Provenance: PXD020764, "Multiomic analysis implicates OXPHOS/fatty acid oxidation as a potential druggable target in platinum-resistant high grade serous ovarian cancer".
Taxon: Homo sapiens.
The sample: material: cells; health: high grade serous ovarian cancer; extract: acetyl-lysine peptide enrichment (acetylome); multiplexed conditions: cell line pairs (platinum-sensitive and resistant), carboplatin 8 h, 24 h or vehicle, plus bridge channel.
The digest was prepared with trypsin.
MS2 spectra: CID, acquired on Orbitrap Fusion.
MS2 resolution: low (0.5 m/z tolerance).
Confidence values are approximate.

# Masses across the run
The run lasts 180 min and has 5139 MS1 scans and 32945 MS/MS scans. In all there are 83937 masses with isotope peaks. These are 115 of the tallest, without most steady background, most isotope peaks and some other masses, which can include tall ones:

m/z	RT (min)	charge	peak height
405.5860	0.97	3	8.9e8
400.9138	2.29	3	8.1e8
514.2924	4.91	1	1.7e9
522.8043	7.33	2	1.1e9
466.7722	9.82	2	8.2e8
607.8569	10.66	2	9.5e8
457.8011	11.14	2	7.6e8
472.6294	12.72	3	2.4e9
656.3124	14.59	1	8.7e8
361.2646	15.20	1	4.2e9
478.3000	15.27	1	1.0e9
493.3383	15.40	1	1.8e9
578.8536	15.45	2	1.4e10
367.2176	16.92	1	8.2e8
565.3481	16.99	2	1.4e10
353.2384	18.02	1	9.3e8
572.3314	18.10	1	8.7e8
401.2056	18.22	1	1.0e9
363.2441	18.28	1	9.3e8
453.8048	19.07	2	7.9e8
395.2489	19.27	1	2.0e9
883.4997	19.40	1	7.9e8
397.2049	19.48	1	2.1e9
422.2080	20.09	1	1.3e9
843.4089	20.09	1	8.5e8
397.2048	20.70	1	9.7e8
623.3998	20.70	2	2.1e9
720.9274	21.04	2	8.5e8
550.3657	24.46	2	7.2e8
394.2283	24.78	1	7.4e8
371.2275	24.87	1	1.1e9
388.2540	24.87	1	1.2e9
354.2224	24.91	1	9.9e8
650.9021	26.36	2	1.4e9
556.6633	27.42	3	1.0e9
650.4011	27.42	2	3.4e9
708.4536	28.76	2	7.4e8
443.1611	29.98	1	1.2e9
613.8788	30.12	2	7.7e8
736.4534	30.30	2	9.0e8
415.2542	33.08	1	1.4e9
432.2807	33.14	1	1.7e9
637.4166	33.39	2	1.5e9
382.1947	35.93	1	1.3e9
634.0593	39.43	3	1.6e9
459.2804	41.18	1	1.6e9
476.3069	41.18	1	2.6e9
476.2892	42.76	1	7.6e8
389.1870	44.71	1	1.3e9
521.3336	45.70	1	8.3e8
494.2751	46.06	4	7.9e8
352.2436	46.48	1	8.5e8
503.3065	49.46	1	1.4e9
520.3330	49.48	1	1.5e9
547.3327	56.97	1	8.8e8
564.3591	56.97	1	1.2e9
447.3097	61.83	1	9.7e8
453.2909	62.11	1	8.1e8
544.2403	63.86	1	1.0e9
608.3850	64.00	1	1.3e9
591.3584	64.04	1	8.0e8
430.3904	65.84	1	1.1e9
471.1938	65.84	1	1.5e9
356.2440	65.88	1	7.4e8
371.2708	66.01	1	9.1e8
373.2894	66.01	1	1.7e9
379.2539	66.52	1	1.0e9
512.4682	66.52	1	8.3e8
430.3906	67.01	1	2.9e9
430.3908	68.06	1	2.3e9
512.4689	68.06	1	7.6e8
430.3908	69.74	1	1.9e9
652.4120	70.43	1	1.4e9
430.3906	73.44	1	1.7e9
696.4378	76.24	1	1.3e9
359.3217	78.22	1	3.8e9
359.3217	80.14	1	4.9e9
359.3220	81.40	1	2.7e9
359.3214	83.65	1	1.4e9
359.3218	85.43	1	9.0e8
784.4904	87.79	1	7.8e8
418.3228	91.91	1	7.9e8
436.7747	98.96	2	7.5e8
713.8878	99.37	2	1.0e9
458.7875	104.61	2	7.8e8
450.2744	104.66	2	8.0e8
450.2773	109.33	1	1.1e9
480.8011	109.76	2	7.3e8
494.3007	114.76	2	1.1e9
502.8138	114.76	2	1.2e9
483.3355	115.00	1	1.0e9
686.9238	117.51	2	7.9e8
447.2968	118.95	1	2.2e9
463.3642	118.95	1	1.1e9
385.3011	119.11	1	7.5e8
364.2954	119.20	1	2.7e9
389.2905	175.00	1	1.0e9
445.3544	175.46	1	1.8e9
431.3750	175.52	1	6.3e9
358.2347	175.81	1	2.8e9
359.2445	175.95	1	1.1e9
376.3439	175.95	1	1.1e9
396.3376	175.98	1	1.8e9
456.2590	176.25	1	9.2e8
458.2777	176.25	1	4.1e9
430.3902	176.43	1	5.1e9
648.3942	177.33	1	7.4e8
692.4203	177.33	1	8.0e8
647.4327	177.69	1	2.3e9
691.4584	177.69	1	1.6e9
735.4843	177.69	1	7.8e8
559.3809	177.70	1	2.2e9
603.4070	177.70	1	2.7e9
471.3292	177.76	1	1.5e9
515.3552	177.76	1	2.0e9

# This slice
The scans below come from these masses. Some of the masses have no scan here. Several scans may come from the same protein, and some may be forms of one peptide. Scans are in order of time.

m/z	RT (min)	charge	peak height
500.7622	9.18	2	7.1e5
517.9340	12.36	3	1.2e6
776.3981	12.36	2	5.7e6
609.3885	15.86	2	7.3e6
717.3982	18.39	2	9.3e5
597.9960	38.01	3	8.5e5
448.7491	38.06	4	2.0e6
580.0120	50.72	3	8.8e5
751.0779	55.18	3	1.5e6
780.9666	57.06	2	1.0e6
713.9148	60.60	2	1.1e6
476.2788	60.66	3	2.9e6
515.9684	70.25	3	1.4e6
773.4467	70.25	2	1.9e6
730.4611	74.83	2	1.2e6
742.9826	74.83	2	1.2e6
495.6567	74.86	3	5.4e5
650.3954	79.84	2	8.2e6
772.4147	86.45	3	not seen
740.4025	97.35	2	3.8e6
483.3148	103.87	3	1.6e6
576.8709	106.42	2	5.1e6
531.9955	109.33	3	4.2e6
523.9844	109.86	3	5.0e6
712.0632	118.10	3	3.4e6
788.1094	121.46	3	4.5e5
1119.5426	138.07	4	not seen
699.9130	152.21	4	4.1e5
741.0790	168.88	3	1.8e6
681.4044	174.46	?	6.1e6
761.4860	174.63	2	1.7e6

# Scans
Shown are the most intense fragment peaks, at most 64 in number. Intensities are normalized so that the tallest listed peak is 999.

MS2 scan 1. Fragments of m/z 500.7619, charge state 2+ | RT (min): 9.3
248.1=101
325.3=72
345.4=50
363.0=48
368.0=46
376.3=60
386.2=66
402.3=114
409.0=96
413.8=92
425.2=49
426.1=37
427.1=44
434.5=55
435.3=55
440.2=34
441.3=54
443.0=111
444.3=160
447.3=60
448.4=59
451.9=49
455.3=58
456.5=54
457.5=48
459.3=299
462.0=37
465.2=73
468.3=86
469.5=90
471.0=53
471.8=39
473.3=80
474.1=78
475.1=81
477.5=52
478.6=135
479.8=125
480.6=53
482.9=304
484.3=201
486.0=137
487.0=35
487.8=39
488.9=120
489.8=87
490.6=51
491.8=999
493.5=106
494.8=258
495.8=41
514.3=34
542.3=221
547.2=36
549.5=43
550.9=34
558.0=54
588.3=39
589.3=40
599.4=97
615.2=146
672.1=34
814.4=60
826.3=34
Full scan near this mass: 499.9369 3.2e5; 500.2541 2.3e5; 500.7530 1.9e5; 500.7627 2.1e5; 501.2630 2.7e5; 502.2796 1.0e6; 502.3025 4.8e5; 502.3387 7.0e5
Ranking:
1. [+42.0106]-AAGGSGVGGK[+42.0106]R (prob. 99%)
From: Ribosome biogenesis protein NOP53 (NOP53, Q9NZM5)
Annotated peaks: y2 = 345.4, y3 = 402.3, y4 = 459.3, y6 = 615.2, y9++ = 409.0, y10++ = 444.3, b5 = 386.2, b7 = 542.3, b8 = 599.4, b10 = 826.3, b10++ = 413.8, y4-H2O = 441.3, b6-H2O = 425.2, precursor-H2O++ = 491.8

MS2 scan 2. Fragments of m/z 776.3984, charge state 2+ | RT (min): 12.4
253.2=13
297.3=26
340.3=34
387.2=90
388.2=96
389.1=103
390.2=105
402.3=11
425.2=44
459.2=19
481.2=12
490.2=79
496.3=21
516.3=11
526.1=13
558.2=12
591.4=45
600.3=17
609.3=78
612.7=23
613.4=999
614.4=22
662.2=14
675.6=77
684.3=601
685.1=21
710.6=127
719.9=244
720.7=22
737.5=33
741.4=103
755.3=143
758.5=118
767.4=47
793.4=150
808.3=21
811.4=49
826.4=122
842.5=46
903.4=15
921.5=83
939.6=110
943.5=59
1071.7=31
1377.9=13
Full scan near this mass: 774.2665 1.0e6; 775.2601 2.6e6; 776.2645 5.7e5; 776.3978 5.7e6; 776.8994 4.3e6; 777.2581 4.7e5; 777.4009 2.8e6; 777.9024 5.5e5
Ranking:
1. [+42.0106]-AAPAQQTTQPGGGK[+42.0106]R (prob. 99%)
From: THUMP domain-containing protein 1 (THUMPD1, Q9NXG2)
Annotated peaks: y3 = 402.3, y4 = 459.2, y5 = 516.3, y6 = 613.4, y7 = 741.4, y8 = 842.5, y9 = 943.5, y10 = 1071.7, y13++ = 684.3, y14++ = 719.9, b6 = 609.3, b7 = 710.6, b8 = 811.4, b9 = 939.6, y13-H2O++ = 675.6, b8-H2O = 793.4, b9-H2O = 921.5, precursor-H2O++ = 767.4, y6 M+1 = 614.4

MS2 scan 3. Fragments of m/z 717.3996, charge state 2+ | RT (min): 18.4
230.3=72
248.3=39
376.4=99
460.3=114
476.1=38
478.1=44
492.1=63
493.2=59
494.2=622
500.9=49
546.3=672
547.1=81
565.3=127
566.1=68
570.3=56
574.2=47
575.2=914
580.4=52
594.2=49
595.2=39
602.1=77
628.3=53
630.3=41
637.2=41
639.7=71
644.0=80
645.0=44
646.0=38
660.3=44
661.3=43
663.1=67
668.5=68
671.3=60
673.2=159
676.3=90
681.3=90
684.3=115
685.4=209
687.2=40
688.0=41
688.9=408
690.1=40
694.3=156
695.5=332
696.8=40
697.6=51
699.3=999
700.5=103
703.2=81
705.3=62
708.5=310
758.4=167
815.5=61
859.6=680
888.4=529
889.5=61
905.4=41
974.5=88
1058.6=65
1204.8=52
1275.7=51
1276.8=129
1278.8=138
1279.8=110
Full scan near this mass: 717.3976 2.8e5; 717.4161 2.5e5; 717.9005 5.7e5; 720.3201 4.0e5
Ranking:
1. [+229.1629]-TEDTPDK[+42.0106]K[+229.1629] (prob. 98%)
From: Nuclear pore complex protein Nup50 (NUP50, Q9UKX7)
Annotated peaks: y1 = 376.4, y2 = 546.3, y4 = 758.4, y5 = 859.6, y6 = 974.5, b2 = 460.3, b3 = 575.2, b4 = 676.3, b6 = 888.4, b7 = 1058.6, precursor-H2O++ = 708.5, y2 M+1 = 547.1, b6 M+1 = 889.5

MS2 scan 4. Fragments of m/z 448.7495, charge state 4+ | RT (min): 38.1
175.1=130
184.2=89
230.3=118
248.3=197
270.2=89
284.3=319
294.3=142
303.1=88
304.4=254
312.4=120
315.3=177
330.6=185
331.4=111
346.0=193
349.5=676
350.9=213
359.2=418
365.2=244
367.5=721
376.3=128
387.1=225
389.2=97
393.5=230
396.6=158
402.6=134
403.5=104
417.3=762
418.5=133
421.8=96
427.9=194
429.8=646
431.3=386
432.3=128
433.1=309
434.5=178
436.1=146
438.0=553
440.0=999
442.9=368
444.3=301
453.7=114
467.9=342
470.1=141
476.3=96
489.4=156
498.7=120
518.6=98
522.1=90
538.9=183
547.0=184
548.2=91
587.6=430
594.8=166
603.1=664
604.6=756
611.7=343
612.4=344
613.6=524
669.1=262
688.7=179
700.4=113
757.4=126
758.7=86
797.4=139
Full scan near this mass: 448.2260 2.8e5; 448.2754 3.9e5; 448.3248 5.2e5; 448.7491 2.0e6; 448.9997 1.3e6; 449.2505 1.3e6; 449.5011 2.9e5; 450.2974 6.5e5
Ranking:
1. [+229.1629]-HAEMVHTGLK[+42.0106]LER (prob. 99%)
From: Adenylyl cyclase-associated protein 1 (CAP1, Q01518)
Annotated peaks: y1 = 175.1, y2 = 304.4, y3 = 417.3, y4 = 587.6, y7++ = 429.8, y8++ = 498.7, y10++ = 613.6, b1 = 367.5, b3++ = 284.3, b6++ = 467.9, b7++ = 518.6, b8++ = 547.0, b10++ = 688.7

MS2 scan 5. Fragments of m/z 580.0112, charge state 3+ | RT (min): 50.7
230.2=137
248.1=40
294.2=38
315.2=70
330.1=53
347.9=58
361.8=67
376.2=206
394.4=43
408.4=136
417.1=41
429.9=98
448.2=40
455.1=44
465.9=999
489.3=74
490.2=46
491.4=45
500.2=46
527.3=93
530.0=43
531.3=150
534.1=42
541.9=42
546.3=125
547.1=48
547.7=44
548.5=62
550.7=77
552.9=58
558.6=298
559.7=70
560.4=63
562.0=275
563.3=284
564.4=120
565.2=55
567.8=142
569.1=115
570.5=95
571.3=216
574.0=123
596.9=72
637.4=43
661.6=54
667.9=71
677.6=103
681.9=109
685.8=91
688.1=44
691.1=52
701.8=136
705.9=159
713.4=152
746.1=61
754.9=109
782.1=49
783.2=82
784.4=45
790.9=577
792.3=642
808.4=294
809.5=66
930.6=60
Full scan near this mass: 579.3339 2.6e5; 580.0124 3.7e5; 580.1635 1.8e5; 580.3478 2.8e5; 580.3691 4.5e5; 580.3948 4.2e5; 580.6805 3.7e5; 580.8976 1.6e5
Ranking:
1. [+229.1629]-K[+229.1629]VEDMMK[+42.0106]K[+229.1629] (prob. 99%)
From: Elongation factor 2 (EEF2, P13639)
Annotated peaks: y1 = 376.2, y2 = 546.3, y3 = 677.6, y4 = 808.4, b3++ = 408.4, b4 = 930.6, b4++ = 465.9, b5++ = 531.3, b6++ = 596.9, b7++ = 681.9, precursor-H2O+++ = 574.0, y4 M+1 = 809.5

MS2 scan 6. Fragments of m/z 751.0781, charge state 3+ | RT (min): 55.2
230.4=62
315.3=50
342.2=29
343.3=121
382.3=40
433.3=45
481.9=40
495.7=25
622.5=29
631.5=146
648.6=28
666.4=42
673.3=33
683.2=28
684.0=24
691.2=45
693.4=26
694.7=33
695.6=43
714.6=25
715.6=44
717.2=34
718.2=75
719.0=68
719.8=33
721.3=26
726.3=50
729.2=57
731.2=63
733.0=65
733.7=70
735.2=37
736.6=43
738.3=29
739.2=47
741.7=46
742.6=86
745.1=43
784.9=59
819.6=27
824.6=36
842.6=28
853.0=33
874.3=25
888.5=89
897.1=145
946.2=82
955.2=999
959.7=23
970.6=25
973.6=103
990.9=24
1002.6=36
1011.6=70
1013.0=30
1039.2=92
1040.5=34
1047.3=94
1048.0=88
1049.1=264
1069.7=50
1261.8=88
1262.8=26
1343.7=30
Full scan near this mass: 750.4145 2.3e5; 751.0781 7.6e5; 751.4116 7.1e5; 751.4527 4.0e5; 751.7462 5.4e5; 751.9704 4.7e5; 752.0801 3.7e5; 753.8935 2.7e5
Ranking:
1. [+229.1629]-LPSRPPLPGSGGSQSGAK[+42.0106]MR (prob. 99%)
From: Protein phosphatase methylesterase 1 (PPME1, Q9Y570)
Annotated peaks: y7 = 819.6, y13 = 1261.8, y13++ = 631.5, y15++ = 736.6, y16++ = 784.9, y19++ = 955.2, b1 = 343.3, b15++ = 824.6, b16++ = 853.0, b19++ = 1039.2, y19-H2O++ = 946.2, b4-NH3 = 666.4, b8-H2O = 1069.7, a1 = 315.3, b17++ or y8-H2O = 888.5, b18++ or b7-NH3 = 973.6, y13 M+1 = 1262.8

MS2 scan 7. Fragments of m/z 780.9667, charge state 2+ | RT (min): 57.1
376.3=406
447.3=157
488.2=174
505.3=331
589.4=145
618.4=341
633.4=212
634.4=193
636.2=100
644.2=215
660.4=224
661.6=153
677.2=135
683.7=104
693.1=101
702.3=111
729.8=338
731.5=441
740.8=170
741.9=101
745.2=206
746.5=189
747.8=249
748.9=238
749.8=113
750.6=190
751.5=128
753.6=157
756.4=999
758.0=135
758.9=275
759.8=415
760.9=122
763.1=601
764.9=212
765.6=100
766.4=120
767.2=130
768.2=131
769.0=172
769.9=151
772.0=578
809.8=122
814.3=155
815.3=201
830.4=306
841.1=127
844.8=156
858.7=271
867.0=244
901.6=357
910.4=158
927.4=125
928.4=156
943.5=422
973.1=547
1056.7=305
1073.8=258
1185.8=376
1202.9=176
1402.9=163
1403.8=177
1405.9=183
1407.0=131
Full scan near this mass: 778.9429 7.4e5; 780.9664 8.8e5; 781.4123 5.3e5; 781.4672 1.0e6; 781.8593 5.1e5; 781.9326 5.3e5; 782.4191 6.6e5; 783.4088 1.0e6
Ranking:
1. [+229.1629]-EETAK[+42.0106]LIEK[+229.1629] (prob. 99%)
From: Elongation factor 2 (EEF2, P13639)
Annotated peaks: y1 = 376.3, y2 = 505.3, y3 = 618.4, y4 = 731.5, y5 = 901.6, y7 = 1073.8, b2 = 488.2, b3 = 589.4, b4 = 660.4, b5 = 830.4, b6 = 943.5, b7 = 1056.7, precursor-H2O++ = 772.0

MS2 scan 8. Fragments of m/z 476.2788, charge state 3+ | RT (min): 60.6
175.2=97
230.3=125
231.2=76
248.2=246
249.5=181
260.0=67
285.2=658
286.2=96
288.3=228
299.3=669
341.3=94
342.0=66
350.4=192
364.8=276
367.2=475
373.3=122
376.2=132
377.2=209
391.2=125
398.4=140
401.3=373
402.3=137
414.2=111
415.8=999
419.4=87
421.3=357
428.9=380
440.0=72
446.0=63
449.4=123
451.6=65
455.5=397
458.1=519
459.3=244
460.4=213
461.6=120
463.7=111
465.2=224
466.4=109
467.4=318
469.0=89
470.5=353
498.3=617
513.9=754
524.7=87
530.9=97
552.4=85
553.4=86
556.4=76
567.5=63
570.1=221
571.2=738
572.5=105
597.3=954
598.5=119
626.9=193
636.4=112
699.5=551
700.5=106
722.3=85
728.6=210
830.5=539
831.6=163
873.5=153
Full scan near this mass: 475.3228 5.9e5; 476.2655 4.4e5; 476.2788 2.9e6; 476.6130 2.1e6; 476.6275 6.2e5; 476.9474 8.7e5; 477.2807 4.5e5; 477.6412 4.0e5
Ranking:
1. [+229.1629]-HMVMQK[+42.0106]LLR (prob. 99%)
From: Poly(U)-binding-splicing factor PUF60 (PUF60, Q9UHX1)
Annotated peaks: y1 = 175.2, y2 = 288.3, y3 = 401.3, y4 = 571.2, y5 = 699.5, y5++ = 350.4, y6 = 830.5, y6++ = 415.8, y7++ = 465.2, y8++ = 530.9, b1 = 367.2, b2 = 498.3, b3 = 597.3, b3++ = 299.3, b4++ = 364.8, b5++ = 428.9, b6++ = 513.9, b8++ = 626.9, y3 M+1 = 402.3, y5 M+1 = 700.5, y6 M+1 = 831.6

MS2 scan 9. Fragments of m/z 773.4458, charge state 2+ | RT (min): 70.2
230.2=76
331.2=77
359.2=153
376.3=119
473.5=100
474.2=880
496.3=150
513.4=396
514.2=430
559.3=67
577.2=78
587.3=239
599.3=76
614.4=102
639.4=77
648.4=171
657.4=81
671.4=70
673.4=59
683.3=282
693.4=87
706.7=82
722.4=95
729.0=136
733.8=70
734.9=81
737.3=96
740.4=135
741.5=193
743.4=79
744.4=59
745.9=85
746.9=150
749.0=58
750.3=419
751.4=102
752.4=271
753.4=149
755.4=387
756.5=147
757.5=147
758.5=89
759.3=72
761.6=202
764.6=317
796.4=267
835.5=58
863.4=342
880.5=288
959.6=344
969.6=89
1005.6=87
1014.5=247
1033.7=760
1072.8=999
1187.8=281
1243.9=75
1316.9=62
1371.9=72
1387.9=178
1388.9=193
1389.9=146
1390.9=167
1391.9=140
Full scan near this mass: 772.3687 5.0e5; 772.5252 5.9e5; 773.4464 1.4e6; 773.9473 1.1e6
Ranking:
1. [+229.1629]-EDLYLK[+42.0106]PIQR (prob. 99%)
From: Elongation factor 2 (EEF2, P13639)
Annotated peaks: y4 = 513.4, y5 = 683.3, y6 = 796.4, y7 = 959.6, y8 = 1072.8, y9 = 1187.8, b1 = 359.2, b2 = 474.2, b3 = 587.3, b4 = 750.3, b5 = 863.4, b6 = 1033.7, b8 = 1243.9, b9 = 1371.9, y4-NH3 = 496.3, a1 = 331.2, a3 = 559.3, a4 = 722.4, a5 = 835.5, precursor-H2O++ = 764.6, b4 M+1 = 751.4

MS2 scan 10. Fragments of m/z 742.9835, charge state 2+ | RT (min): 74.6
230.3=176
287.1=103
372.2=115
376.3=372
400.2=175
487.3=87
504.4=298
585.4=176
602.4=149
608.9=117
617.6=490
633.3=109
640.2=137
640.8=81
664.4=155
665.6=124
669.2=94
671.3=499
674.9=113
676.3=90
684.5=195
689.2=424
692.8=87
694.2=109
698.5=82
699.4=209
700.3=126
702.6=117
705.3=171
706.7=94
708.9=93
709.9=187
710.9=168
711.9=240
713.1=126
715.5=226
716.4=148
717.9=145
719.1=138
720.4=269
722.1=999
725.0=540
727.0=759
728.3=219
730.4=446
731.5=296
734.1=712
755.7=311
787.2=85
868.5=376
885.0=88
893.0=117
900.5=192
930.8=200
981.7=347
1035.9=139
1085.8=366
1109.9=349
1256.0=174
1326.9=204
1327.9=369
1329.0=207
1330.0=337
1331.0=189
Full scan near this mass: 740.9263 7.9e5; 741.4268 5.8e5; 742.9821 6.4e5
Ranking:
1. [+229.1629]-GIGQK[+42.0106]LLQK[+229.1629] (prob. 99%)
From: Tuftelin-interacting protein 11 (TFIP11, Q9UBB9)
Annotated peaks: y1 = 376.3, y2 = 504.4, y3 = 617.6, y4 = 730.4, y5 = 900.5, y7 = 1085.8, b1 = 287.1, b2 = 400.2, b4 = 585.4, b5 = 755.7, b6 = 868.5, b7 = 981.7, b8 = 1109.9, y2-NH3 = 487.3, a2 = 372.2, precursor-H2O++ = 734.1

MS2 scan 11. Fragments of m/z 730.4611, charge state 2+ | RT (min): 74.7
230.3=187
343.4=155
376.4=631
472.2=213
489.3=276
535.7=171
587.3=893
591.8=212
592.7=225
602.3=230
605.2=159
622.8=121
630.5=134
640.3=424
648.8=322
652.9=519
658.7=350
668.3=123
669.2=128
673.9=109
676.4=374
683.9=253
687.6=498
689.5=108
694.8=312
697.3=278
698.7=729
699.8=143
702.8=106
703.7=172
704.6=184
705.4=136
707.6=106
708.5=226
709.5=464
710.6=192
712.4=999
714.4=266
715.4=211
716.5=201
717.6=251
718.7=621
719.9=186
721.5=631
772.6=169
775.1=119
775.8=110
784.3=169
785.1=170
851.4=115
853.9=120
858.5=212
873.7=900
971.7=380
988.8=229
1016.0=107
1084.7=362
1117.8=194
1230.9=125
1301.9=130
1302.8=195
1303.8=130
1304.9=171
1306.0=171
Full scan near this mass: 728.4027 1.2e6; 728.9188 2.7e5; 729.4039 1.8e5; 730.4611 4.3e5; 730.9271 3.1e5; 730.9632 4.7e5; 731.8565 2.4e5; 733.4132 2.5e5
Ranking:
1. [+229.1629]-LEDTK[+42.0106]LIK[+229.1629] (prob. 99%)
From: T-complex protein 1 subunit epsilon (CCT5, P48643)
Annotated peaks: y1 = 376.4, y2 = 489.3, y3 = 602.3, y4 = 772.6, y5 = 873.7, y6 = 988.8, y7 = 1117.8, b1 = 343.4, b2 = 472.2, b3 = 587.3, b5 = 858.5, b6 = 971.7, b7 = 1084.7, precursor-H2O++ = 721.5

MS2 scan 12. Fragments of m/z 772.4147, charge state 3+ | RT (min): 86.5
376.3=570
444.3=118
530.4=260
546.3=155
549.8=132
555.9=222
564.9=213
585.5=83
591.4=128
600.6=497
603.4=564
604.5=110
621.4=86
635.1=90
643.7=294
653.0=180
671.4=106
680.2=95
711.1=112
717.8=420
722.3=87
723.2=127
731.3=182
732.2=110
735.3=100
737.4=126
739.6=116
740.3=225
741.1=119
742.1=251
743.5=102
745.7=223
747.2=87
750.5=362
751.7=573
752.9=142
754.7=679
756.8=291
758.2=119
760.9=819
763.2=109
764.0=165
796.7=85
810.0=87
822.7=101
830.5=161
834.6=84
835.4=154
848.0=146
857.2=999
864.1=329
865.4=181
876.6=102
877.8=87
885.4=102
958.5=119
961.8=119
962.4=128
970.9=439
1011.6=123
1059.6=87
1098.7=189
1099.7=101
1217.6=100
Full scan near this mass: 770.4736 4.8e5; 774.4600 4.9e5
Ranking:
1. [+229.1629]-TDPSSLGATSASFNFGK[+42.0106]K[+229.1629] (prob. 99%)
From: Nuclear pore complex protein Nup50 (NUP50, Q9UKX7)
Annotated peaks: y1 = 376.3, y2 = 546.3, y3 = 603.4, y4 = 750.5, y6 = 1011.6, y7 = 1098.7, y12++ = 743.5, b6 = 830.5, b8 = 958.5, b9 = 1059.6, b9++ = 530.4, b11 = 1217.6, b12++ = 653.0, b15++ = 857.2, b16++ = 885.4, b17++ = 970.9, b10-H2O++ = 564.9, b11-H2O++ = 600.6, b15-H2O++ = 848.0, b16-H2O++ = 876.6, y8++ or y3-H2O = 585.5, y3 M+1 = 604.5, y7 M+1 = 1099.7

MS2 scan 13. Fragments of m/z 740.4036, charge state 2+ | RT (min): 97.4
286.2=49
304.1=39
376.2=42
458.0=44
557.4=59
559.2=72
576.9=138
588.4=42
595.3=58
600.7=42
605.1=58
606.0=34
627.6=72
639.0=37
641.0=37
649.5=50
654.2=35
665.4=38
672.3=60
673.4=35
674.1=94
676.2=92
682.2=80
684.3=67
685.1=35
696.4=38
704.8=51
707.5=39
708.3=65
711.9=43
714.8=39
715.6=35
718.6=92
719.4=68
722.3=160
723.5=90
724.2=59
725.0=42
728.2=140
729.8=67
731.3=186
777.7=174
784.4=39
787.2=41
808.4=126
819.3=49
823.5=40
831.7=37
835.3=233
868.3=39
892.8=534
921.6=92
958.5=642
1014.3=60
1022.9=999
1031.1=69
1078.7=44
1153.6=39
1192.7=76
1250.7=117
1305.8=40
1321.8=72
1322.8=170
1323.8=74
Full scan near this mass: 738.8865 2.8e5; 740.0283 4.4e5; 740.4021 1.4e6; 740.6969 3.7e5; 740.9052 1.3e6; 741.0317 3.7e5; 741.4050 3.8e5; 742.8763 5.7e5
Ranking:
1. [+229.1629]-PMTLGYWNIR (prob. 99%)
From: Glutathione S-transferase Mu 2 (GSTM2, P28161)
Annotated peaks: y4 = 588.4, y5++ = 376.2, y6 = 808.4, y7 = 921.6, y8 = 1022.9, y9 = 1153.6, b6 = 892.8, b7 = 1078.7, b8 = 1192.7, b9 = 1305.8, precursor-H2O++ = 731.3

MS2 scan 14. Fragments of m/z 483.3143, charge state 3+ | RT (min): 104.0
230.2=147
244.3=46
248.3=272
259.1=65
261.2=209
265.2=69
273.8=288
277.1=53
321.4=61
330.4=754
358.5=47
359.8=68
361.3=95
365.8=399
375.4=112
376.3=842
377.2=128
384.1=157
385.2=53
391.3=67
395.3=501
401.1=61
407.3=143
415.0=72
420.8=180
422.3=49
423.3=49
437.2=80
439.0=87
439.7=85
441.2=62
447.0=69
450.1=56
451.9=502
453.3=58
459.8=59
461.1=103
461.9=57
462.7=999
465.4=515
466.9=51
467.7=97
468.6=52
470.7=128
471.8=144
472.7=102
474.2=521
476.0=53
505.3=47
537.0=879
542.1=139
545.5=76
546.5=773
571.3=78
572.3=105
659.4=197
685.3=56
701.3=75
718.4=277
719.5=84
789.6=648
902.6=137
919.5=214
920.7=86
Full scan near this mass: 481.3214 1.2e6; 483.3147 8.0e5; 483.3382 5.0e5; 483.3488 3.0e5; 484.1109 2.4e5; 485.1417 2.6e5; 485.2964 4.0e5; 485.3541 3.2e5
Ranking:
1. [+229.1629]-DIIFAIK[+42.0106]K[+229.1629] (prob. 98%)
From: Pyruvate dehydrogenase E1 component subunit beta, mitochondrial (PDHB, P11177)
Annotated peaks: y1 = 376.3, y2 = 546.5, y2++ = 273.8, y3 = 659.4, y3++ = 330.4, y4++ = 365.8, y5++ = 439.7, b3 = 571.3, b4 = 718.4, b4++ = 359.8, b5 = 789.6, b5++ = 395.3, b6 = 902.6, b6++ = 451.9, b7++ = 537.0, y1 M+1 = 377.2, b4 M+1 = 719.5

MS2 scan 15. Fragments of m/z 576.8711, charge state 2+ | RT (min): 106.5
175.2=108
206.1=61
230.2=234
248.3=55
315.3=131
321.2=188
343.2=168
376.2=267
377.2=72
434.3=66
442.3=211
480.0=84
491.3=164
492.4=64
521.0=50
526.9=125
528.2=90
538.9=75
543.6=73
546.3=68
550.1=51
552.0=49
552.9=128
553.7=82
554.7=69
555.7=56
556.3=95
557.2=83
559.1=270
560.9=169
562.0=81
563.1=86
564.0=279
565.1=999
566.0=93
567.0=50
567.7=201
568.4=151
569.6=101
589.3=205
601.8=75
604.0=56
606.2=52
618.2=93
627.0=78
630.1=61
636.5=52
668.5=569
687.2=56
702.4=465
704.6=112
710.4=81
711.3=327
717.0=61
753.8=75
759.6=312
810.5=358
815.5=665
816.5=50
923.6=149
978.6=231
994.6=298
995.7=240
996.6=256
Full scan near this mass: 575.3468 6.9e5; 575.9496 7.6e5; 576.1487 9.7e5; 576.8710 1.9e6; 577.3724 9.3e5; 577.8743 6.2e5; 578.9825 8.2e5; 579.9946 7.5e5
Ranking:
1. [+229.1629]-LVFIIYR (prob. 99%)
From: Adhesion G protein-coupled receptor L2 (ADGRL2, O95490)
Annotated peaks: y5 = 711.3, y6 = 810.5, b1 = 343.2, b2 = 442.3, b3 = 589.3, b4 = 702.4, b5 = 815.5, b6 = 978.6, y2-NH3 = 321.2, y4-H2O = 546.3, a1 = 315.3, precursor-H2O++ = 567.7, b5 M+1 = 816.5

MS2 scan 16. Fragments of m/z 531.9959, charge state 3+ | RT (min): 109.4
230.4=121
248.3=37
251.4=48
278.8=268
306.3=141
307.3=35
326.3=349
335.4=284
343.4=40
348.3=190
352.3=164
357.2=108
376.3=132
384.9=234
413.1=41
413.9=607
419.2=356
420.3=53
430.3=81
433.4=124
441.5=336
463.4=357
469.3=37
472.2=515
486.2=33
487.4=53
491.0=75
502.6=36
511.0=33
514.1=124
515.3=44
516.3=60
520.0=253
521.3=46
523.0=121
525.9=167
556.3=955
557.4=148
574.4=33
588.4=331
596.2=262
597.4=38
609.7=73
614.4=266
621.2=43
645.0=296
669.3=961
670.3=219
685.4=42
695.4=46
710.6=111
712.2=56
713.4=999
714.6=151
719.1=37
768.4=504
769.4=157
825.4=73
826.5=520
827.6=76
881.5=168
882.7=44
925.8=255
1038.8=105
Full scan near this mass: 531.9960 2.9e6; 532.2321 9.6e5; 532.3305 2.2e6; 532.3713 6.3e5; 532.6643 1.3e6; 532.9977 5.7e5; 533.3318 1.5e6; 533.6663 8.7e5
Ranking:
1. [+229.1629]-SLPSVLVIHLMR (prob. 99%)
From: Ubiquitin carboxyl-terminal hydrolase 24 (USP24, Q9UPU5)
Annotated peaks: y2 = 306.3, y3 = 419.2, y4 = 556.3, y4++ = 278.8, y5 = 669.3, y5++ = 335.4, y6 = 768.4, y6++ = 384.9, y7 = 881.5, y7++ = 441.5, y8++ = 491.0, b2 = 430.3, b4 = 614.4, b5 = 713.4, b6 = 826.5, b6++ = 413.9, b7++ = 463.4, b8++ = 520.0, b9++ = 588.4, b10++ = 645.0, b11++ = 710.6, b5-H2O = 695.4, b8-H2O++ = 511.0, y3 M+1 = 420.3, y4 M+1 = 557.4, y5 M+1 = 670.3, b5 M+1 = 714.6, y6 M+1 = 769.4, b6 M+1 = 827.6, y7 M+1 = 882.7

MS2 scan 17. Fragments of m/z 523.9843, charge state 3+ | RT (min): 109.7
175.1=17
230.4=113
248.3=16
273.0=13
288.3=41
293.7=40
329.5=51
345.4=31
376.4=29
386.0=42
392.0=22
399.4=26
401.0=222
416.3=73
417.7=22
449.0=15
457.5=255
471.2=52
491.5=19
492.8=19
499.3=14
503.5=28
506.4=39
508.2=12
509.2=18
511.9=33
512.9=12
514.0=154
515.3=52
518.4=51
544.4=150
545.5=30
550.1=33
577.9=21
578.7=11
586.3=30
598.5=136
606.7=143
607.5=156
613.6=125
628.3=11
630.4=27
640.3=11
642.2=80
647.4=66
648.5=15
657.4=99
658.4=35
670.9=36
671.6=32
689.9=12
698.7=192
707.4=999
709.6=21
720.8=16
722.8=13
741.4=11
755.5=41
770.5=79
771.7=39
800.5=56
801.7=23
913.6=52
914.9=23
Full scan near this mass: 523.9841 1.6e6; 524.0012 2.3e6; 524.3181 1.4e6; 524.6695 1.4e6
Ranking:
1. [+229.1629]-ARGQGATAGGLLLR (prob. 45%)
2. [+229.1629]-RELAERQGLLR (prob. 15%)
The fragments do not clearly separate these candidates.
From: Ankyrin repeat and death domain-containing protein 1B (ANKDD1B, A6NHY2), if the peptide is right
Annotated peaks (first sequence): y2 = 288.3, y8 = 800.5, b6 = 770.5, b13++ = 698.7, y8++ or y3 = 401.0, y4 or b3 = 514.0, b4 or b12++ = 642.2, y8 M+1 = 801.7

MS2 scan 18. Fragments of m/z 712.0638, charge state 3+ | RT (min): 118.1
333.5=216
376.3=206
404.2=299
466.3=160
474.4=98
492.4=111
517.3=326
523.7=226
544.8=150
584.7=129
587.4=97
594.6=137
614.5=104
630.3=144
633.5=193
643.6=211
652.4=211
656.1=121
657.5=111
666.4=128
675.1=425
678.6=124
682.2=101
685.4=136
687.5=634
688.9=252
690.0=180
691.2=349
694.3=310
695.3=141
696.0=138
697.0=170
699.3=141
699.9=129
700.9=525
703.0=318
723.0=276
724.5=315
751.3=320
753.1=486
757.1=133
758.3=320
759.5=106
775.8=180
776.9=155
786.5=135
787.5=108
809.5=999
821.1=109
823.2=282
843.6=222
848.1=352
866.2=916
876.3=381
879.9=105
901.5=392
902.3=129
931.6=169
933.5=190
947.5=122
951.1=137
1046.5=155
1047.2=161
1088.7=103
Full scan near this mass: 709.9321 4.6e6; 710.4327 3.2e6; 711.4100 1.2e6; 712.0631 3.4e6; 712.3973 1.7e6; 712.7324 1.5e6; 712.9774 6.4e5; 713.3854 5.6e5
Ranking:
1. [+229.1629]-STLTDSLVC[+57.0215]K[+42.0106]AGIIASAR (prob. 99%)
From: Elongation factor 2 (EEF2, P13639)
Annotated peaks: y4 = 404.2, y5 = 517.3, y6 = 630.3, y7 = 687.5, y8 = 758.3, y10 = 1088.7, y10++ = 544.8, y11++ = 594.6, y13++ = 694.3, b7 = 947.5, b8 = 1046.5, b10++ = 688.9, b11++ = 724.5, b12++ = 753.1, b13++ = 809.5, b14++ = 866.2, b15++ = 901.5, b4-H2O = 614.5, y8 M+1 = 759.5

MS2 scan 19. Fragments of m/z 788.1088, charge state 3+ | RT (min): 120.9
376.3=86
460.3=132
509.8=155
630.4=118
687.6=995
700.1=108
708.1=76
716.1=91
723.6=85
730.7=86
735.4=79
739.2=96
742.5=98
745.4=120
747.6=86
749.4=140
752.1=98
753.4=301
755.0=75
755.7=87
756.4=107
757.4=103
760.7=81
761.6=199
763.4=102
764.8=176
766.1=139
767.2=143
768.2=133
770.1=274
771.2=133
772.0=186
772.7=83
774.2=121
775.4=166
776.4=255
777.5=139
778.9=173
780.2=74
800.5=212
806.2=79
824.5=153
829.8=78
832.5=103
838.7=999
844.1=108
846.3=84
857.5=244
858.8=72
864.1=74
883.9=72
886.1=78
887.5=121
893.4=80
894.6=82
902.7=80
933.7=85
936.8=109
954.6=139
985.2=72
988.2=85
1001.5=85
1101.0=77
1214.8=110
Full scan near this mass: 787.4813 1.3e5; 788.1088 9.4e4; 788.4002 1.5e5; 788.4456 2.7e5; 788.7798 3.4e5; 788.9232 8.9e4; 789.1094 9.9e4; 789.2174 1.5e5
Ranking:
1. [+229.1629]-LHVAVK[+42.0106]VLQDMGLPTGAEGR (prob. 99%)
From: Interleukin enhancer-binding factor 3 (ILF3, Q12906)
Annotated peaks: y7 = 687.6, y8 = 800.5, y9 = 857.5, b6++ = 460.3, b11++ = 753.4, b13++ = 838.7, b6-NH3 = 902.7

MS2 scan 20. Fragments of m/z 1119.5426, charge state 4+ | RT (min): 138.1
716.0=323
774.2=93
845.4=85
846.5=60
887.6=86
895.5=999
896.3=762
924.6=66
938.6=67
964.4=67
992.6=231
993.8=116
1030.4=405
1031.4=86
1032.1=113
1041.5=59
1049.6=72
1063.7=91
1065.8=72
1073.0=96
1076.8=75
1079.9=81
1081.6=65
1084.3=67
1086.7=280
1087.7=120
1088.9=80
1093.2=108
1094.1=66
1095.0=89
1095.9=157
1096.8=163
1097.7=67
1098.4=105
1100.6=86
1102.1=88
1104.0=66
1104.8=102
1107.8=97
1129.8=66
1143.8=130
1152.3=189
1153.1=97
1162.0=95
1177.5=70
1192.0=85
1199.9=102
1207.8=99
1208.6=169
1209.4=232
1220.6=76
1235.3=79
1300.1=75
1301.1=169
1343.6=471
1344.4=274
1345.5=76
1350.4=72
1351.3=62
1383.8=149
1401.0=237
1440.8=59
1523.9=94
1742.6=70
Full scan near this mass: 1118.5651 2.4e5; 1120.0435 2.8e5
Ranking:
1. [+229.1629]-SNTGGQAFPQC[+57.0215]VFDHWQILPGDPFDNSSRPSQVVAETR via the M+1 peak (prob. 65%)
2. [+229.1629]-SNTGGQAFPQC[+57.0215]VFDHWQ[+0.9840]ILPGDPFDNSSRPSQVVAETR (prob. 10%)
3. [+229.1629]-SNTGGQAFPQ[+0.9840]C[+57.0215]VFDHWQILPGDPFDNSSRPSQVVAETR (prob. 5%)
From: Elongation factor 2 (EEF2, P13639), if the peptide is right
Annotated peaks (first sequence): y13++ = 716.0, y16++ = 895.5, y19++ = 1030.4, y23++ = 1300.1, b7 = 845.4, b8 = 992.6, b15++ = 938.6, b18++ = 1152.3, b19++ = 1208.6, b22++ = 1343.6, a8 = 964.4, y20++ or y28+++ = 1086.7, b8 M+1 = 993.8

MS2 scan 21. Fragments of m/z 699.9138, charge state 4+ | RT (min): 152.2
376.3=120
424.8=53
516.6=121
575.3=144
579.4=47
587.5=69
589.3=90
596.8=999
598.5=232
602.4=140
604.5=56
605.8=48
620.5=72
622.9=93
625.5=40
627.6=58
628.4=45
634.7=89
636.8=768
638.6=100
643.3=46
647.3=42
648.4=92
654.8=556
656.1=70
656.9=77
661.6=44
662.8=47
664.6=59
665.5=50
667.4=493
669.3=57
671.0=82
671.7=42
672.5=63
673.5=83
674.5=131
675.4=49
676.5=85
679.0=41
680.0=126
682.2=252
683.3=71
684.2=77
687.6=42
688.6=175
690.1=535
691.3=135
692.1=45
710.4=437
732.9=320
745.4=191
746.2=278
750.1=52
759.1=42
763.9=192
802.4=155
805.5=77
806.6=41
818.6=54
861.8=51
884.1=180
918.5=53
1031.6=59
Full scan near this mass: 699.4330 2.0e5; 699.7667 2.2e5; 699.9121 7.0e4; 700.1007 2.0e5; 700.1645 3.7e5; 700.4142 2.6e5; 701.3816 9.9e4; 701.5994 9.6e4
Ranking:
1. [+229.1629]-IGSGGFGLIYLAFPTNK[+229.1629]PEK[+229.1629] (prob. 99%)
From: Serine/threonine-protein kinase VRK2 (VRK2, Q86Y07)
Annotated peaks: y1 = 376.3, y3 = 602.4, y7++ = 636.8, y8++ = 710.4, y9++ = 745.4, y10++ = 802.4, y15+++ = 732.9, b7 = 805.5, b8 = 918.5, b9 = 1031.6, b11++ = 654.8, b12++ = 690.1, b13++ = 763.9, b7 M+1 = 806.6

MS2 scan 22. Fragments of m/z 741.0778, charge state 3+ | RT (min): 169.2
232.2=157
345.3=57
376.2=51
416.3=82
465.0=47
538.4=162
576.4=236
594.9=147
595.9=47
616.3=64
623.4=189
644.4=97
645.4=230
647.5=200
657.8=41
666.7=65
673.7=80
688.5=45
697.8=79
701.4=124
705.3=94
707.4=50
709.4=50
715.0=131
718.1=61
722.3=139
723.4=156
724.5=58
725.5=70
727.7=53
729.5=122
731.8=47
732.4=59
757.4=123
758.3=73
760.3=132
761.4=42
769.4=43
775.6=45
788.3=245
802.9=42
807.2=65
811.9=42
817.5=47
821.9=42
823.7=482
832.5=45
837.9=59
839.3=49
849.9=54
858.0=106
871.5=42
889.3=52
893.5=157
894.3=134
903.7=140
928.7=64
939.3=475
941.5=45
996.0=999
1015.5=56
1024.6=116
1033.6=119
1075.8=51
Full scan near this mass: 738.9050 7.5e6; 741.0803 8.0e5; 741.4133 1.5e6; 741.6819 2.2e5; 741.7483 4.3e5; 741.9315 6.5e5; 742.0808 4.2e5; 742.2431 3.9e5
Ranking:
1. [+229.1629]-SITIIGGGFLGSELAC[+57.0215]ALGR (prob. 99%)
From: Apoptosis-inducing factor 1, mitochondrial (AIFM1, O95831)
Annotated peaks: y2 = 232.2, y3 = 345.3, y4 = 416.3, y5 = 576.4, y7 = 760.3, y10 = 1033.6, b4 = 644.4, b5 = 757.4, b8 = 928.7, b9 = 1075.8, b9++ = 538.4, b10++ = 594.9, b11++ = 623.4, b14++ = 788.3, b15++ = 823.7, b16++ = 903.7, b17++ = 939.3, b18++ = 996.0, a5 = 729.5, y6 or y12++ = 647.5, b5 M+1 = 758.3, y7 M+1 = 761.4

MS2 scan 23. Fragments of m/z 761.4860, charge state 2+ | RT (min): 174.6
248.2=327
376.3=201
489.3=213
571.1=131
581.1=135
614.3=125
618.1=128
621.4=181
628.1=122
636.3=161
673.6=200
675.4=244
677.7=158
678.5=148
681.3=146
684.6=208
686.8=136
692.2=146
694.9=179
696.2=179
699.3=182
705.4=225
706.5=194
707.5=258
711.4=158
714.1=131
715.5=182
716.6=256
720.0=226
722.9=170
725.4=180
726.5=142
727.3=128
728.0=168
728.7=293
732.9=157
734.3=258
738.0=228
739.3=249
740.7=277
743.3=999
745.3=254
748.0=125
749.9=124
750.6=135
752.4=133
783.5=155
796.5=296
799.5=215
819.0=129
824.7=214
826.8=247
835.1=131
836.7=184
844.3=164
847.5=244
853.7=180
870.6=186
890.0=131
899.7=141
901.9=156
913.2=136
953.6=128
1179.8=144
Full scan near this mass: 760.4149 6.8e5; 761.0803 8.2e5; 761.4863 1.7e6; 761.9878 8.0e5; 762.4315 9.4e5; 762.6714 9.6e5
Ranking:
1. [+229.1629]-LFMILWLK[+229.1629] (prob. 90%)
From: Chloride intracellular channel protein 4 (CLIC4, Q9Y696) (or a close relative)
Annotated peaks: y1 = 376.3, y2 = 489.3, y3 = 675.4, y7 = 1179.8, b3 = 621.4, b5 = 847.5, precursor-H2O++ = 752.4

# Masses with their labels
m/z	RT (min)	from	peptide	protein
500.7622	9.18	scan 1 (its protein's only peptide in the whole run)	[+42.0106]-AAGGSGVGGK[+42.0106]R	NOP53 (rests on one peptide)
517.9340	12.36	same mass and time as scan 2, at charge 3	[+42.0106]-AAPAQQTTQPGGGK[+42.0106]R	THUMPD1
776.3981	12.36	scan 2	[+42.0106]-AAPAQQTTQPGGGK[+42.0106]R	THUMPD1
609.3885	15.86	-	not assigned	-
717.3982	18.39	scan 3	[+229.1629]-TEDTPDK[+42.0106]K[+229.1629]	NUP50
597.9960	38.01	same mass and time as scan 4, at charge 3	[+229.1629]-HAEMVHTGLK[+42.0106]LER	CAP1
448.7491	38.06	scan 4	[+229.1629]-HAEMVHTGLK[+42.0106]LER	CAP1
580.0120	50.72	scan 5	[+229.1629]-K[+229.1629]VEDMMK[+42.0106]K[+229.1629]	EEF2
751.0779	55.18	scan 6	[+229.1629]-LPSRPPLPGSGGSQSGAK[+42.0106]MR	PPME1
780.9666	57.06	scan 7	[+229.1629]-EETAK[+42.0106]LIEK[+229.1629]	EEF2
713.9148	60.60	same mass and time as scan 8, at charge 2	[+229.1629]-HMVMQK[+42.0106]LLR	PUF60
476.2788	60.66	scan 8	[+229.1629]-HMVMQK[+42.0106]LLR	PUF60
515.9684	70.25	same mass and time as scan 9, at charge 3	[+229.1629]-EDLYLK[+42.0106]PIQR	EEF2
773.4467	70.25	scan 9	[+229.1629]-EDLYLK[+42.0106]PIQR	EEF2
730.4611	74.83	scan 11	[+229.1629]-LEDTK[+42.0106]LIK[+229.1629]	CCT5
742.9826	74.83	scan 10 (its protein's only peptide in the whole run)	[+229.1629]-GIGQK[+42.0106]LLQK[+229.1629]	TFIP11 (rests on one peptide)
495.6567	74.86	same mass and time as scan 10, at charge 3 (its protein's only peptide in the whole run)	[+229.1629]-GIGQK[+42.0106]LLQK[+229.1629]	TFIP11 (rests on one peptide)
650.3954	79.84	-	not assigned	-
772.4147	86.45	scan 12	[+229.1629]-TDPSSLGATSASFNFGK[+42.0106]K[+229.1629]	NUP50
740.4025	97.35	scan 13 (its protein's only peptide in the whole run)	[+229.1629]-PMTLGYWNIR	GSTM2 (rests on one peptide)
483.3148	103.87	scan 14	[+229.1629]-DIIFAIK[+42.0106]K[+229.1629]	PDHB
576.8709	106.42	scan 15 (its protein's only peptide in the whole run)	[+229.1629]-LVFIIYR	ADGRL2 (rests on one peptide)
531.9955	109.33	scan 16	[+229.1629]-SLPSVLVIHLMR	USP24
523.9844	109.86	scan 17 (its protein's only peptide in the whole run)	[+229.1629]-ARGQGATAGGLLLR (only a guess)	ANKDD1B, if the peptide is right (rests on one peptide)
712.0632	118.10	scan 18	[+229.1629]-STLTDSLVC[+57.0215]K[+42.0106]AGIIASAR	EEF2
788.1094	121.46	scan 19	[+229.1629]-LHVAVK[+42.0106]VLQDMGLPTGAEGR	ILF3
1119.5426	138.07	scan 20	[+229.1629]-SNTGGQAFPQC[+57.0215]VFDHWQILPGDPFDNSSRPSQVVAETR via the M+1 peak (uncertain)	EEF2, if the peptide is right
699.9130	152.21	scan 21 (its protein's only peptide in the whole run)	[+229.1629]-IGSGGFGLIYLAFPTNK[+229.1629]PEK[+229.1629]	VRK2 (rests on one peptide)
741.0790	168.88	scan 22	[+229.1629]-SITIIGGGFLGSELAC[+57.0215]ALGR	AIFM1
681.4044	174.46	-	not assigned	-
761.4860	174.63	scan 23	[+229.1629]-LFMILWLK[+229.1629]	CLIC4 (or a close relative)

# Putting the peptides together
- Scans 3 and 12: 2 peptides of Nuclear pore complex protein Nup50 (NUP50, Q9UKX7). These scans cover residues 243-250 and 259-276 of its 468 residues.
- Scans 5, 7, 9 and 18: 4 peptides of Elongation factor 2 (EEF2, P13639). These scans cover residues 33-50, 252-259, 310-318 and 440-449 of its 858 residues. Scan 20 may belong here too.